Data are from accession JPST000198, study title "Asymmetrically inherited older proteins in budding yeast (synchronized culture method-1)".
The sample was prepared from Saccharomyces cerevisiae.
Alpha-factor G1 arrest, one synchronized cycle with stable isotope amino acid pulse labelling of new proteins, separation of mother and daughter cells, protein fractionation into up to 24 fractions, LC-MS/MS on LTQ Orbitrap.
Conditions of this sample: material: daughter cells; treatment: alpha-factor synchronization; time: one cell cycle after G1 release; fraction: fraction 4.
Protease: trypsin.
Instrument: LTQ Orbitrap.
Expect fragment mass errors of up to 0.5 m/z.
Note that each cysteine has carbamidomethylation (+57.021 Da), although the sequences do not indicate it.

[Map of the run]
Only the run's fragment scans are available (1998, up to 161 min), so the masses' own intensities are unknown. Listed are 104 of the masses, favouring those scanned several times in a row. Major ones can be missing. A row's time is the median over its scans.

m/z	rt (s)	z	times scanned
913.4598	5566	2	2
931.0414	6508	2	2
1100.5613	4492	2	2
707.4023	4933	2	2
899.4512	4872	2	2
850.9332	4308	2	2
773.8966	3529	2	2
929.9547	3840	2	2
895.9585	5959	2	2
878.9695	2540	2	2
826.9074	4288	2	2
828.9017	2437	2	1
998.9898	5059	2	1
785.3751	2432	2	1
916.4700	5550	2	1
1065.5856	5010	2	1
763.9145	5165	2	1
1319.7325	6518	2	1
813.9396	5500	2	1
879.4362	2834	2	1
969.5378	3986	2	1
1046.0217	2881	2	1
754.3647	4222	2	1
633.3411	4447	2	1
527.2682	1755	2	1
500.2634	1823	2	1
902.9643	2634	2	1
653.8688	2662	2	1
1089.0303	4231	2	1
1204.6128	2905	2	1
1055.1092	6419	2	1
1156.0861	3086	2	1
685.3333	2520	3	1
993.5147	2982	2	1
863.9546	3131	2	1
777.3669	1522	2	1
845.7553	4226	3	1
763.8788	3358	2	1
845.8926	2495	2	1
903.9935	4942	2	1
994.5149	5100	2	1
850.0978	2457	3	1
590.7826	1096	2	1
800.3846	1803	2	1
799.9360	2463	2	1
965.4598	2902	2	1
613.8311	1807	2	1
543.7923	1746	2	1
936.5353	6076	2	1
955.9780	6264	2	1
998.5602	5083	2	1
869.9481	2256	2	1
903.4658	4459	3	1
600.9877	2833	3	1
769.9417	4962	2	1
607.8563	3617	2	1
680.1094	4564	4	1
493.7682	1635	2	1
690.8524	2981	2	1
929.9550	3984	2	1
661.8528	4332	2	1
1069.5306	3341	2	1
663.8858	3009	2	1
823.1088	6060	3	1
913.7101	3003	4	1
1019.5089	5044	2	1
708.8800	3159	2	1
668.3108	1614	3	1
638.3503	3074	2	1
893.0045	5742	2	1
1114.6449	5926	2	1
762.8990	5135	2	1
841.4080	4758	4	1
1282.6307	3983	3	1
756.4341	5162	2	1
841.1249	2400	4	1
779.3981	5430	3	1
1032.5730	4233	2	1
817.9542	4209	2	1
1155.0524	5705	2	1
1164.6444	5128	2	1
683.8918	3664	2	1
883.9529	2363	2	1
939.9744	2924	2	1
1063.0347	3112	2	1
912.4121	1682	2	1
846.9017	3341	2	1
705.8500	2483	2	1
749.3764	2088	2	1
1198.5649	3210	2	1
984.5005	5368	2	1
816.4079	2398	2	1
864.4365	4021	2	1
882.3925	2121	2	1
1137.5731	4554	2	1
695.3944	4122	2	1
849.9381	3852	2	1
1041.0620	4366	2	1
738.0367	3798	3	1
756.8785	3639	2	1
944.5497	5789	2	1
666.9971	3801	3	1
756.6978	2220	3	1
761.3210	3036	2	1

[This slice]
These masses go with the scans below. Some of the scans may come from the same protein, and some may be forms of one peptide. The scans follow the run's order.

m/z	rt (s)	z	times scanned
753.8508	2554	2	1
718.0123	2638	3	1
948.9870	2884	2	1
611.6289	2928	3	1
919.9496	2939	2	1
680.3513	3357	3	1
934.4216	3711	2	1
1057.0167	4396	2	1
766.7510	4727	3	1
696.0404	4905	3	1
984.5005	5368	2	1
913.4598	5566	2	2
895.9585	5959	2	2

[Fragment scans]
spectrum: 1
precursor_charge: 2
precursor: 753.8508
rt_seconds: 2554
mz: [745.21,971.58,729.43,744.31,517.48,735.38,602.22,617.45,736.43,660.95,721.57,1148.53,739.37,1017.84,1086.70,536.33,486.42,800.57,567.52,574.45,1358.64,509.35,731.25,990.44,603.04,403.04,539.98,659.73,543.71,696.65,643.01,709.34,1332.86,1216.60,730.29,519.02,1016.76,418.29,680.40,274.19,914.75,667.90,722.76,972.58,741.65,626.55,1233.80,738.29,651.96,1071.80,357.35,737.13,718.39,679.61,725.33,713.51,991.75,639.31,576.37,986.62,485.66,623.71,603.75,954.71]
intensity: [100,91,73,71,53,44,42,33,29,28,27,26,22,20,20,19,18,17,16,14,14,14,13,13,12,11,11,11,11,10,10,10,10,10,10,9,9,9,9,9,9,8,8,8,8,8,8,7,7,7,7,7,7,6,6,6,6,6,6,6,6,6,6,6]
Peptide: WSFDGNAPDVKDR [very strong]
Peaks accounted for: 274.19 b2 | 418.29 y3 | 486.42 y9++ | 517.48 y4 | 536.33 b4 | 576.37 b5-NH3 | 617.45 y11++ | 651.96 y12-H2O++ | 660.95 y12++ | 729.43 y6 | 730.29 y6 isotope | 745.21 precursor-H2O++ | 800.57 y7 | 914.75 y8 | 954.71 y9-NH3 | 971.58 y9 | 990.44 b9 | 1086.70 y10 | 1216.60 y11-NH3 | 1233.80 y11 | 1332.86 b12

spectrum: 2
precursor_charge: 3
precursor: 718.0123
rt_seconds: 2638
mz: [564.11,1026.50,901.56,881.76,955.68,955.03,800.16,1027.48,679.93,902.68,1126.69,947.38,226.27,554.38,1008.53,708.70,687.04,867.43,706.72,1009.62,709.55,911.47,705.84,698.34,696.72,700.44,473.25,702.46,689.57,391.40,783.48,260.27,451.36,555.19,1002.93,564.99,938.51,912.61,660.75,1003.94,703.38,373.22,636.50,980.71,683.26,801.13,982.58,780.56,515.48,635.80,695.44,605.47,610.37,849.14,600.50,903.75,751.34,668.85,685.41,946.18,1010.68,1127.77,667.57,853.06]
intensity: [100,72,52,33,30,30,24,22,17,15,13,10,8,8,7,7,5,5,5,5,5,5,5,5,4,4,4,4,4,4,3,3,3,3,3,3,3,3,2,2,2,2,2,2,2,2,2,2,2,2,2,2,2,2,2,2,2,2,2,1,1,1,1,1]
Peptide: DKFYPEMDPKPDSNVEIK [very strong]
Peaks accounted for: 226.27 b2-H2O | 260.27 y2 | 373.22 b3-H2O | 451.36 y8++ | 515.48 y9++ | 554.38 b4 | 555.19 b4 isotope | 564.11 y10++ | 679.93 y17+++ | 687.04 y12++ | 689.57 y6 | 780.56 b6 | 800.16 y14++ | 881.76 y15++ | 901.56 y8 | 902.68 y8 isotope | 911.47 b7 | 912.61 b7 isotope | 947.38 b16++ | 955.03 y16++ | 1008.53 b8-H2O | 1009.62 b8-H2O isotope | 1026.50 b8 | 1027.48 b8 isotope | 1126.69 y10 | 1127.77 y10 isotope

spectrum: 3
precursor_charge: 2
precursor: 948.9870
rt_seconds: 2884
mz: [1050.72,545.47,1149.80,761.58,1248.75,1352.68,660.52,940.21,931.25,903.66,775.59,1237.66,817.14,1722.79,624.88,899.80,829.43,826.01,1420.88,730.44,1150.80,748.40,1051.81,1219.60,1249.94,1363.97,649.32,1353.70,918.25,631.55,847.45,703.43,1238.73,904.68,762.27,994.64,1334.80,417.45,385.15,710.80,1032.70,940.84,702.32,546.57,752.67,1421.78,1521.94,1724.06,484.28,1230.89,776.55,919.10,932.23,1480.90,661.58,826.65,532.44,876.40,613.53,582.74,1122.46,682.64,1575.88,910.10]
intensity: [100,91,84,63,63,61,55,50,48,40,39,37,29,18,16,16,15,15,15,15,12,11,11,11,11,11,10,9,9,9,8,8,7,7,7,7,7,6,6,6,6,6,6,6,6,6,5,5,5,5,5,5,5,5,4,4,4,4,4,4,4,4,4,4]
Peptide: VFETGDVVFKDDKLER [very strong]
Peaks accounted for: 417.45 y3 | 545.47 y4 | 546.57 y4 isotope | 624.88 y10++ | 631.55 b6-H2O | 649.32 b6 | 660.52 y5 | 661.58 y5 isotope | 682.64 y11++ | 730.44 b7-H2O | 748.40 b7 | 752.67 y13-H2O++ | 761.58 y13++ | 775.59 y6 | 776.55 y6 isotope | 817.14 y14-H2O++ | 826.01 y14++ | 829.43 b8-H2O | 847.45 b8 | 899.80 y15++ | 903.66 y7 | 904.68 y7 isotope | 940.21 precursor-H2O++ | 994.64 b9 | 1032.70 y8-H2O | 1050.72 y8 | 1051.81 y8 isotope | 1149.80 y9 | 1150.80 y9 isotope | 1219.60 b11-H2O | 1230.89 y10-H2O | 1237.66 b11 | 1238.73 b11 isotope | 1248.75 y10 | 1249.94 y10 isotope | 1334.80 b12-H2O | 1352.68 b12 | 1353.70 b12 isotope | 1363.97 y11 | 1420.88 y12 | 1421.78 y12 isotope | 1480.90 b13 | 1521.94 y13 | 1575.88 b14-H2O | 1722.79 b15

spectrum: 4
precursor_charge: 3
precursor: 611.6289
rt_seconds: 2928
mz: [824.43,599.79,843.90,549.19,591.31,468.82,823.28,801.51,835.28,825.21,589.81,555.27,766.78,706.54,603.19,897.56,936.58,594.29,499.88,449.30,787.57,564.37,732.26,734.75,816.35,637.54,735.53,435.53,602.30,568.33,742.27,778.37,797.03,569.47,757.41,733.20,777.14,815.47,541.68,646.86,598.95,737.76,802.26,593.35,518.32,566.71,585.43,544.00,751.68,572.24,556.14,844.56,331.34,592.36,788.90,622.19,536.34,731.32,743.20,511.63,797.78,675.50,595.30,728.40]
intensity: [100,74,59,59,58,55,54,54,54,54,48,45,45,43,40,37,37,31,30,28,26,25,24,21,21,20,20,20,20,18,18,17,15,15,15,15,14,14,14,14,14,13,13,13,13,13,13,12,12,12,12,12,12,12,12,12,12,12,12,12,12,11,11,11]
Peptide: AVIHDTPYTEDMEALK [very strong]
Peaks accounted for: 331.34 y3 | 449.30 b8++ | 468.82 y8++ | 499.88 b9++ | 536.34 b5 | 564.37 b10++ | 591.31 y5 | 592.36 y5 isotope | 598.95 y10++ | 622.19 b11++ | 637.54 b6 | 706.54 y6 | 787.57 b14++ | 835.28 y7 or b15-H2O++ | 843.90 b15++ | 897.56 b8 | 936.58 y8

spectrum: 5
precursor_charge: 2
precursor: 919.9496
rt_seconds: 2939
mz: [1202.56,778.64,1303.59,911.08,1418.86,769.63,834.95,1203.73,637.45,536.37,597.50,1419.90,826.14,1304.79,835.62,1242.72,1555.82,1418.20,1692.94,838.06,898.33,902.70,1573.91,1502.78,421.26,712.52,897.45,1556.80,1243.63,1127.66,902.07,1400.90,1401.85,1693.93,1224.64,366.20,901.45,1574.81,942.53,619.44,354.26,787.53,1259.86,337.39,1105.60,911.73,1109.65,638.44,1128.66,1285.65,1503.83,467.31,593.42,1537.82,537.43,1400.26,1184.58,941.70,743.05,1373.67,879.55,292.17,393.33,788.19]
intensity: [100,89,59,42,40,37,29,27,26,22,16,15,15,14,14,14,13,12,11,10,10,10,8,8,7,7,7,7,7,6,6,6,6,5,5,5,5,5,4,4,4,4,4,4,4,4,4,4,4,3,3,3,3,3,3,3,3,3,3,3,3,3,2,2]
Relative to scan 4, this peptide measures about 6.02 Da heavier. Shared peaks include that scan's b5, b6 and b8. Moved by the same mass: scan 4's y3 to 337.39, y5 to 597.50, y6 to 712.52, y8 to 942.53.
Peptide: AVIHDTPYTEDMEALK[+6.0201] [very strong]
Peaks accounted for: 337.39 y3 | 393.33 a4 | 421.26 b4 | 536.37 b5 | 537.43 b5 isotope | 597.50 y5 | 619.44 b6-H2O | 637.45 b6 | 638.44 b6 isotope | 712.52 y6 | 769.63 y13-H2O++ | 778.64 y13++ | 826.14 y14-H2O++ | 834.95 y14++ or b15-H2O++ | 879.55 b8-H2O | 897.45 b8 | 911.08 precursor-H2O++ | 942.53 y8 | 1105.60 y9 | 1109.65 b10-H2O | 1127.66 b10 | 1128.66 b10 isotope | 1184.58 y10-H2O | 1202.56 y10 | 1203.73 y10 isotope | 1224.64 b11-H2O | 1242.72 b11 | 1243.63 b11 isotope | 1285.65 y11-H2O | 1303.59 y11 | 1304.79 y11 isotope | 1373.67 b12 | 1400.90 y12-H2O | 1418.86 y12 | 1419.90 y12 isotope | 1502.78 b13 | 1503.83 b13 isotope | 1537.82 y13-H2O | 1555.82 y13 | 1556.80 y13 isotope | 1573.91 b14 | 1574.81 b14 isotope

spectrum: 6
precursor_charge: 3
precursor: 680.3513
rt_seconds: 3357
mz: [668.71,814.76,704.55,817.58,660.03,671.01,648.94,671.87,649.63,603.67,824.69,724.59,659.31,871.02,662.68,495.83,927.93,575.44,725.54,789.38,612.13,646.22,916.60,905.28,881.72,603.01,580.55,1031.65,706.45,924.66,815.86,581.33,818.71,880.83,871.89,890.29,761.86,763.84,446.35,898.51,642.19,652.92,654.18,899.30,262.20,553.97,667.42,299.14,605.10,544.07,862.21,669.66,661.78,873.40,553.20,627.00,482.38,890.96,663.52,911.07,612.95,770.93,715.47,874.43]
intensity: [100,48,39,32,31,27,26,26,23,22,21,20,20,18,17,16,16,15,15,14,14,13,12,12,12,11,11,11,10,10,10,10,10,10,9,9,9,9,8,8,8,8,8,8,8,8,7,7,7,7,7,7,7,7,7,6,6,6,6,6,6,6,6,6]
Peptide: QGLISEDHKDVIEEALSR [very strong]
Peaks accounted for: 262.20 y2 | 299.14 b3 | 446.35 y4 | 482.38 b5-NH3 | 495.83 b9-H2O++ | 575.44 y5 | 580.55 y10++ | 603.01 b11-H2O++ | 612.13 b11++ | 648.94 y11++ | 668.71 b12++ | 704.55 y6 | 706.45 y12++ | 715.47 a7 | 770.93 y13++ | 814.76 y14++ | 817.58 y7 | 818.71 y7 isotope | 871.02 y15++ | 898.51 y8-H2O | 916.60 y8 | 927.93 y16++ | 1031.65 y9

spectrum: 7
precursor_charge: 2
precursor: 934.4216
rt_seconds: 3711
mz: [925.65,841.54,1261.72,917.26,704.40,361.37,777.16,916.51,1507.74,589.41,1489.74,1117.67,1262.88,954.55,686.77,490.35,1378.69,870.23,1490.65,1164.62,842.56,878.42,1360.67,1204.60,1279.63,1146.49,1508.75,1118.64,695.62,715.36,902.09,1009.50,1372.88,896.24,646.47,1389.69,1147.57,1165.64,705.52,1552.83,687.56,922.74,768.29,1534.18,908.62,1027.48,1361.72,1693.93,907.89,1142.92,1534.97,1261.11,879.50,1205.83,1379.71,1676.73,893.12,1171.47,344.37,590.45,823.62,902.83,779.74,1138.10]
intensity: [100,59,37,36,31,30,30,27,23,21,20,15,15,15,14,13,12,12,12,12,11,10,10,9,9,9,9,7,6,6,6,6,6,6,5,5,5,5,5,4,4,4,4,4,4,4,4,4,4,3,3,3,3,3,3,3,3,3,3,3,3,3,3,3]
Peptide: EWYQGSYIHDVEWR [very strong]
Peaks accounted for: 361.37 y2 | 490.35 y3 | 589.41 y4 | 646.47 b5-H2O | 695.62 y11++ | 704.40 y5 | 705.52 y5 isotope | 777.16 y12++ | 823.62 y6-H2O | 841.54 y6 | 842.56 y6 isotope | 870.23 y13++ | 925.65 precursor-H2O++ | 954.55 y7 | 1009.50 b8-H2O | 1027.48 b8 | 1117.67 y8 | 1118.64 y8 isotope | 1146.49 b9-H2O | 1164.62 b9 | 1165.64 b9 isotope | 1204.60 y9 | 1261.72 y10 | 1262.88 y10 isotope | 1279.63 b10 | 1360.67 b11-H2O | 1378.69 b11 | 1379.71 b11 isotope | 1389.69 y11 | 1489.74 b12-H2O | 1490.65 b12-H2O isotope | 1507.74 b12 | 1508.75 b12 isotope | 1552.83 y12 | 1676.73 b13-NH3 | 1693.93 b13

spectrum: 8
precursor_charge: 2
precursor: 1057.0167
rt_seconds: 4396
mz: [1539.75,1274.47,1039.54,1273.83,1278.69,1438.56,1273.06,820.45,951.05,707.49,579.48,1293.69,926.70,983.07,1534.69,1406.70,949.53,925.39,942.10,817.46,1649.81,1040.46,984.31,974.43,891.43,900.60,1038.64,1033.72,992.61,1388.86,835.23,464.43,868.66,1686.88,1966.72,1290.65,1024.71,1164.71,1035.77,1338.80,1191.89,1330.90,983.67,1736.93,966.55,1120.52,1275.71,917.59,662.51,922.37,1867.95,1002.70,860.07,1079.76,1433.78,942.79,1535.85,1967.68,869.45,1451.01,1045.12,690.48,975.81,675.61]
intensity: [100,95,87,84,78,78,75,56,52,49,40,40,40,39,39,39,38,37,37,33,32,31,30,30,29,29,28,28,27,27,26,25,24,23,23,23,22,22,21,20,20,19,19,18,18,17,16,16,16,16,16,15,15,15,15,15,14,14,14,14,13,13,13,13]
Peptide: VITLFTCSQNELQDSMVK [very strong]
Peaks accounted for: 464.43 y4 | 579.48 y5 | 675.61 b6 | 707.49 y6 | 817.46 b7-H2O | 820.45 y7 | 891.43 y15-H2O++ | 900.60 y15++ | 949.53 y8 | 951.05 y16++ | 1164.71 b10 | 1278.69 y11 | 1293.69 b11 | 1406.70 b12 | 1438.56 y12 | 1534.69 b13 | 1535.85 b13 isotope | 1539.75 y13 | 1649.81 b14 | 1686.88 y14 | 1736.93 b15 | 1867.95 b16

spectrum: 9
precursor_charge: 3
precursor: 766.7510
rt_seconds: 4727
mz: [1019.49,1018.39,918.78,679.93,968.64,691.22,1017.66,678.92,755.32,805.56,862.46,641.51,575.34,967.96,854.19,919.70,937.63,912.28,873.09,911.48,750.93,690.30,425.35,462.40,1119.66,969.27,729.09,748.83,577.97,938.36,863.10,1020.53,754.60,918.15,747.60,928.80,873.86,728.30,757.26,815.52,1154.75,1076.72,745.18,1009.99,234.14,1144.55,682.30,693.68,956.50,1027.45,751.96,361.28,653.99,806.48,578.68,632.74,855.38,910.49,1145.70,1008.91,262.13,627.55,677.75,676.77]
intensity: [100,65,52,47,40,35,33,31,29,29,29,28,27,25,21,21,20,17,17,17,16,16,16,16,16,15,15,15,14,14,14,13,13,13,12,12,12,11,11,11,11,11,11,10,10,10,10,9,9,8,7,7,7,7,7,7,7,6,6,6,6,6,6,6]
Peptide: NFYEDEK[+6.0201]LVHVIDDIPLVK[+6.0201] [very strong]
Peaks accounted for: 234.14 a2 or y2-H2O | 262.13 b2 | 425.35 b3 | 462.40 y4 | 575.34 y5 | 577.97 y10++ | 627.55 y11++ | 641.51 b10++ | 679.93 y17+++ | 691.22 b11++ | 729.09 y18+++ | 747.60 b12++ | 750.93 y13++ | 805.56 y7 | 806.48 y7 isotope | 815.52 y14++ | 862.46 b14++ | 873.09 y15++ | 918.78 y8 | 919.70 y8 isotope | 937.63 y16++ | 967.96 b16++ | 1017.66 y9 | 1019.49 y17++ | 1027.45 b8-H2O | 1144.55 b9 | 1145.70 b9 isotope | 1154.75 y10

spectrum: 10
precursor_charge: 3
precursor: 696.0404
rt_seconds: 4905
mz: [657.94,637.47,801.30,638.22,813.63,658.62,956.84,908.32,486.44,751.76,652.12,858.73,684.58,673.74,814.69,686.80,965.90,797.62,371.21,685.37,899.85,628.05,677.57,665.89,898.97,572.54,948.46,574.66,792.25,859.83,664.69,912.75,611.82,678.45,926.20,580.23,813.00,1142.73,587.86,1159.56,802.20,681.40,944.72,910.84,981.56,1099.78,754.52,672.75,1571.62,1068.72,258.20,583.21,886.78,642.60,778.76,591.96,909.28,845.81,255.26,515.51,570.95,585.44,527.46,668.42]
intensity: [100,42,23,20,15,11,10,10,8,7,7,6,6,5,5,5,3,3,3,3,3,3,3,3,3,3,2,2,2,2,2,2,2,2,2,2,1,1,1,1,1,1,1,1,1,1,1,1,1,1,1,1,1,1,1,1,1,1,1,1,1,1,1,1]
Peptide: DRVDVIDVSCIIGEAIRR [very strong]
Peaks accounted for: 371.21 b3 | 486.44 b4 | 628.05 b11-H2O++ | 657.94 y17+++ | 751.76 y13++ | 797.62 y7-NH3 | 801.30 y14++ | 813.63 b7 | 858.73 y15++ | 908.32 y16++ | 956.84 b17++

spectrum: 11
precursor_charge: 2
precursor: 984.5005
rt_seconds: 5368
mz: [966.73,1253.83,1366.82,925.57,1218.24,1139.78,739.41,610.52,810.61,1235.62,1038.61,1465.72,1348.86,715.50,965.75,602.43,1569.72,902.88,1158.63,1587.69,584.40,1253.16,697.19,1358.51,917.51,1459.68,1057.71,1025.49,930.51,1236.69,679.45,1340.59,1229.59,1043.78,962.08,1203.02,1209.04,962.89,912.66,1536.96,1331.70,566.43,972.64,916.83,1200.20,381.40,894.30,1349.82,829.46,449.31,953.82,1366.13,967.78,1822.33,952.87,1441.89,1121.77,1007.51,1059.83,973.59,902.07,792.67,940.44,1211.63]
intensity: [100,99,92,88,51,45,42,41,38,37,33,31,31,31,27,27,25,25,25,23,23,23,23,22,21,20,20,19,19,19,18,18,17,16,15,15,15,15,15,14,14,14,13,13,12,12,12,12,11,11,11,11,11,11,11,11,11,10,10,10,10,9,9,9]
Peptide: SGSLSAVINTLDAETQSFK [very strong]
Peaks accounted for: 381.40 y3 | 584.40 b7-H2O | 602.43 b7 | 610.52 y5 | 715.50 b8 | 739.41 y6 | 810.61 y7 | 829.46 b9 | 912.66 b10-H2O or y17++ | 925.57 y8 | 930.51 b10 | 1038.61 y9 | 1043.78 b11 | 1139.78 y10 | 1158.63 b12 | 1211.63 b13-H2O | 1229.59 b13 | 1253.83 y11 | 1366.82 y12 | 1441.89 b15-H2O | 1459.68 b15 | 1465.72 y13 | 1536.96 y14 | 1569.72 b16-H2O | 1587.69 b16

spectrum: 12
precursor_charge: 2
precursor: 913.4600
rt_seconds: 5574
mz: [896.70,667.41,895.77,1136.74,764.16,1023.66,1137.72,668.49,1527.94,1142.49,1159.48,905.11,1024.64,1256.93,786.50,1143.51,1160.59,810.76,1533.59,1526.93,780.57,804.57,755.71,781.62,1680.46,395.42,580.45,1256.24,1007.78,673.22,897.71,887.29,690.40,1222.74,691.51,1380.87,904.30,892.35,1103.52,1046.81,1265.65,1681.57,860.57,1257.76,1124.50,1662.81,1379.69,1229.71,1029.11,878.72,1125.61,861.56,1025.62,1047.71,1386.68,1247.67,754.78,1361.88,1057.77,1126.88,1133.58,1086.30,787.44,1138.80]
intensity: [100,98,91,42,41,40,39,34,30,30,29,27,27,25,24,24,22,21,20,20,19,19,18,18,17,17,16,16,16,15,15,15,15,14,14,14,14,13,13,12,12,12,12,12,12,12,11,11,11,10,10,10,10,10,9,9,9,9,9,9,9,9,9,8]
Peptide: WIFNELQDISNATFK [very strong]
Peaks accounted for: 395.42 y3 | 580.45 y5 | 667.41 y6 | 668.49 y6 isotope | 690.40 b5 | 764.16 y13++ | 780.57 y7 | 786.50 b6-NH3 | 787.44 b6-NH3 isotope | 895.77 y8 | 1023.66 y9 | 1024.64 y9 isotope | 1046.81 b8 | 1047.71 b8 isotope | 1136.74 y10 | 1229.71 b10-NH3 | 1247.67 y11-H2O | 1265.65 y11 | 1361.88 y12-H2O | 1379.69 y12 | 1526.93 y13

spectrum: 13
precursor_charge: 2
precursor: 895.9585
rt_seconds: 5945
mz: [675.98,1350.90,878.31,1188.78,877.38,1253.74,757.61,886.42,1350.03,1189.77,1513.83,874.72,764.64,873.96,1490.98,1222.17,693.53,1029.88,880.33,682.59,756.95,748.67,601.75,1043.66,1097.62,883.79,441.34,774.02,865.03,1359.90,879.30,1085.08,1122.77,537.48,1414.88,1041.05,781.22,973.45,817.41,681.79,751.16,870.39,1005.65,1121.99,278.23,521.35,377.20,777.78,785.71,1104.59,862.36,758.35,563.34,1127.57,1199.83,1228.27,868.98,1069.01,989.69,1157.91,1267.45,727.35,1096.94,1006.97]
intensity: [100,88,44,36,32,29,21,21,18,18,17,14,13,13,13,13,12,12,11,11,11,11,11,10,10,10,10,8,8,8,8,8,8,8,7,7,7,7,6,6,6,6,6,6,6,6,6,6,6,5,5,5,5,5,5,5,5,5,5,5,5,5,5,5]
Peptide: YNYPPIFDVLWTEK[+6.0201] [very strong]
Peaks accounted for: 278.23 b2 | 441.34 b3 | 521.35 b4-NH3 | 675.98 y11++ | 682.59 y5 | 748.67 b6 or y12-H2O++ | 757.61 y12++ | 764.64 y6-NH3 | 877.38 b7-H2O | 1043.66 y8 | 1253.74 y10 | 1350.90 y11 | 1513.83 y12

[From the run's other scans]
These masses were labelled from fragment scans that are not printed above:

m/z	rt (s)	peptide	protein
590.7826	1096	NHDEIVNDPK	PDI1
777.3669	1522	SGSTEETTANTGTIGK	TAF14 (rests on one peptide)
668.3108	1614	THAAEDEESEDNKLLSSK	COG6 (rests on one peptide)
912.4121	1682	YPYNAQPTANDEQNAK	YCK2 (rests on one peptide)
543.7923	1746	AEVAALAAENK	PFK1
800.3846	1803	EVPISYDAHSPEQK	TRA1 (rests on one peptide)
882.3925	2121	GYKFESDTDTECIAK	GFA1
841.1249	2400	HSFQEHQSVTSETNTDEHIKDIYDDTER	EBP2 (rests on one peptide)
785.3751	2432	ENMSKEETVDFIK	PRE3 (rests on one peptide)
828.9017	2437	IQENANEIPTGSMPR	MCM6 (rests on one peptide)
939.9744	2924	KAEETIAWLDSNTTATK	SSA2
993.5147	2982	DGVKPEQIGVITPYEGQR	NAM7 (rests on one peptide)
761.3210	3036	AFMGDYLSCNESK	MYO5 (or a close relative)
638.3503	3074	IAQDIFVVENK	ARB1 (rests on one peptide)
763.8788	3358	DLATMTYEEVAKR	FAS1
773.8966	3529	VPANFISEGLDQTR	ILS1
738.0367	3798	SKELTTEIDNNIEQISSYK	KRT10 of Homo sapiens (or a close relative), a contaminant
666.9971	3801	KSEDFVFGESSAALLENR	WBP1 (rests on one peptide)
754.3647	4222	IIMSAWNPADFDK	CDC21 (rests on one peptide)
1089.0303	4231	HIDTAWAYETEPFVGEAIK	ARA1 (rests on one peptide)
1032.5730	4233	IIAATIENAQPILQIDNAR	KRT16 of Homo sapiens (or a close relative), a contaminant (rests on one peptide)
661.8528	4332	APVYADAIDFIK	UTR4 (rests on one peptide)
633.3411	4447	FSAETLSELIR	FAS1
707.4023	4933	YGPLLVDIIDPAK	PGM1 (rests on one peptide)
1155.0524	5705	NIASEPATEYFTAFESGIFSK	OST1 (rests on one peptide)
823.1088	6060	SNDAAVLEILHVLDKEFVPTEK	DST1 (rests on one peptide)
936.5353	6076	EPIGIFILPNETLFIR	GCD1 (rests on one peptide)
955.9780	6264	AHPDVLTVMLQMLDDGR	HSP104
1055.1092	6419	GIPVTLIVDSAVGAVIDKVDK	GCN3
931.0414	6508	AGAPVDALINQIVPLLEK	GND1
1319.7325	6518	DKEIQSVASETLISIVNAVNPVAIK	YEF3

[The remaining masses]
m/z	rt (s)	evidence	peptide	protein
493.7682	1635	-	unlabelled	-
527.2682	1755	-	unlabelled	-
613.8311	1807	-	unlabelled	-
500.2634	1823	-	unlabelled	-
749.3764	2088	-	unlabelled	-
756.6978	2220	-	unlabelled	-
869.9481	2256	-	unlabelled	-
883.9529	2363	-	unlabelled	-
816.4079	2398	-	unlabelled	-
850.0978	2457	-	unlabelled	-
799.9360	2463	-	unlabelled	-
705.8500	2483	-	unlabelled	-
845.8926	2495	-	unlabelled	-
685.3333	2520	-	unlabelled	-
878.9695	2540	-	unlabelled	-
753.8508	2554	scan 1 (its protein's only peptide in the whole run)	WSFDGNAPDVKDR	ERG9 (rests on one peptide)
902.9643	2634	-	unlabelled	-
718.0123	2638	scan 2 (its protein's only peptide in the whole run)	DKFYPEMDPKPDSNVEIK	ACO2 (rests on one peptide)
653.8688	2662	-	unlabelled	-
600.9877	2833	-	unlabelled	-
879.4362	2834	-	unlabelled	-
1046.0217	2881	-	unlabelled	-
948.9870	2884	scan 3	VFETGDVVFKDDKLER	FRS1
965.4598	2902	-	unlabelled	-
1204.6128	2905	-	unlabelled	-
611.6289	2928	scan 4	AVIHDTPYTEDMEALK	SSD1
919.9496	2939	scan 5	AVIHDTPYTEDMEALK[+6.0201]	SSD1
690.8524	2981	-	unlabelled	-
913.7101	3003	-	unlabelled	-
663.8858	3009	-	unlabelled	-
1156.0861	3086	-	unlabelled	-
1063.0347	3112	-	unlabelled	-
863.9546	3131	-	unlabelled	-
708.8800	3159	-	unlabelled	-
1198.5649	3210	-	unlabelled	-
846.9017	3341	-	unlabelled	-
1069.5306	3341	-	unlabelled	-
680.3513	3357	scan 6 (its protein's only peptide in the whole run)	QGLISEDHKDVIEEALSR	UTP7 (rests on one peptide)
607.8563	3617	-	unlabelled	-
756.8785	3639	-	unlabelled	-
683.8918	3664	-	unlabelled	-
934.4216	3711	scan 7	EWYQGSYIHDVEWR	ARC40
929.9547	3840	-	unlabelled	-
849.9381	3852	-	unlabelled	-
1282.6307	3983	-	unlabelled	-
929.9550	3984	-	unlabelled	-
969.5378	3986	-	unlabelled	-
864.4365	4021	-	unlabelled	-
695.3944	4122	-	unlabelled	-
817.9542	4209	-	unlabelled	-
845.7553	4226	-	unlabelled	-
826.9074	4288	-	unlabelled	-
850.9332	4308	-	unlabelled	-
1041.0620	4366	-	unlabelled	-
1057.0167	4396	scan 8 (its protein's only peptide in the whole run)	VITLFTCSQNELQDSMVK	EDC3 (rests on one peptide)
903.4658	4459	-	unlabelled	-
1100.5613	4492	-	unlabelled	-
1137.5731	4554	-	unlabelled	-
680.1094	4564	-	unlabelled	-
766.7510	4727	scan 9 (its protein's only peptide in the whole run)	NFYEDEK[+6.0201]LVHVIDDIPLVK[+6.0201]	ARG5,6 (rests on one peptide)
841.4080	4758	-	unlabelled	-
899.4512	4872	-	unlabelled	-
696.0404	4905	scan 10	DRVDVIDVSCIIGEAIRR	PRS5
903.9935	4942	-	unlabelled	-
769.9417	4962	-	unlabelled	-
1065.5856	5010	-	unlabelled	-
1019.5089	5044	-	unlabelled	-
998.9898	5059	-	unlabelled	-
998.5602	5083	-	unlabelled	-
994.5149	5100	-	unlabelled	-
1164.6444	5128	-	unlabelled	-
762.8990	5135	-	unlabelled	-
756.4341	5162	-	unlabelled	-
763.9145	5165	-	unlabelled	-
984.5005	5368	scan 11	SGSLSAVINTLDAETQSFK	MDN1
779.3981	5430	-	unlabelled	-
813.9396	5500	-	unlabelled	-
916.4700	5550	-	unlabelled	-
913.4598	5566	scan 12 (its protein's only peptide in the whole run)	WIFNELQDISNATFK	STE23 (rests on one peptide)
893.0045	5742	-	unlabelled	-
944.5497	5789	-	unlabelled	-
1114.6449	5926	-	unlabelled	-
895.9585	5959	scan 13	YNYPPIFDVLWTEK[+6.0201]	MDN1

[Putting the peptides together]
- Scans 11 and 13: 2 peptides of Midasin (MDN1, Q12019). These scans cover residues 2752-2765 and 3254-3272 of its 4910 residues.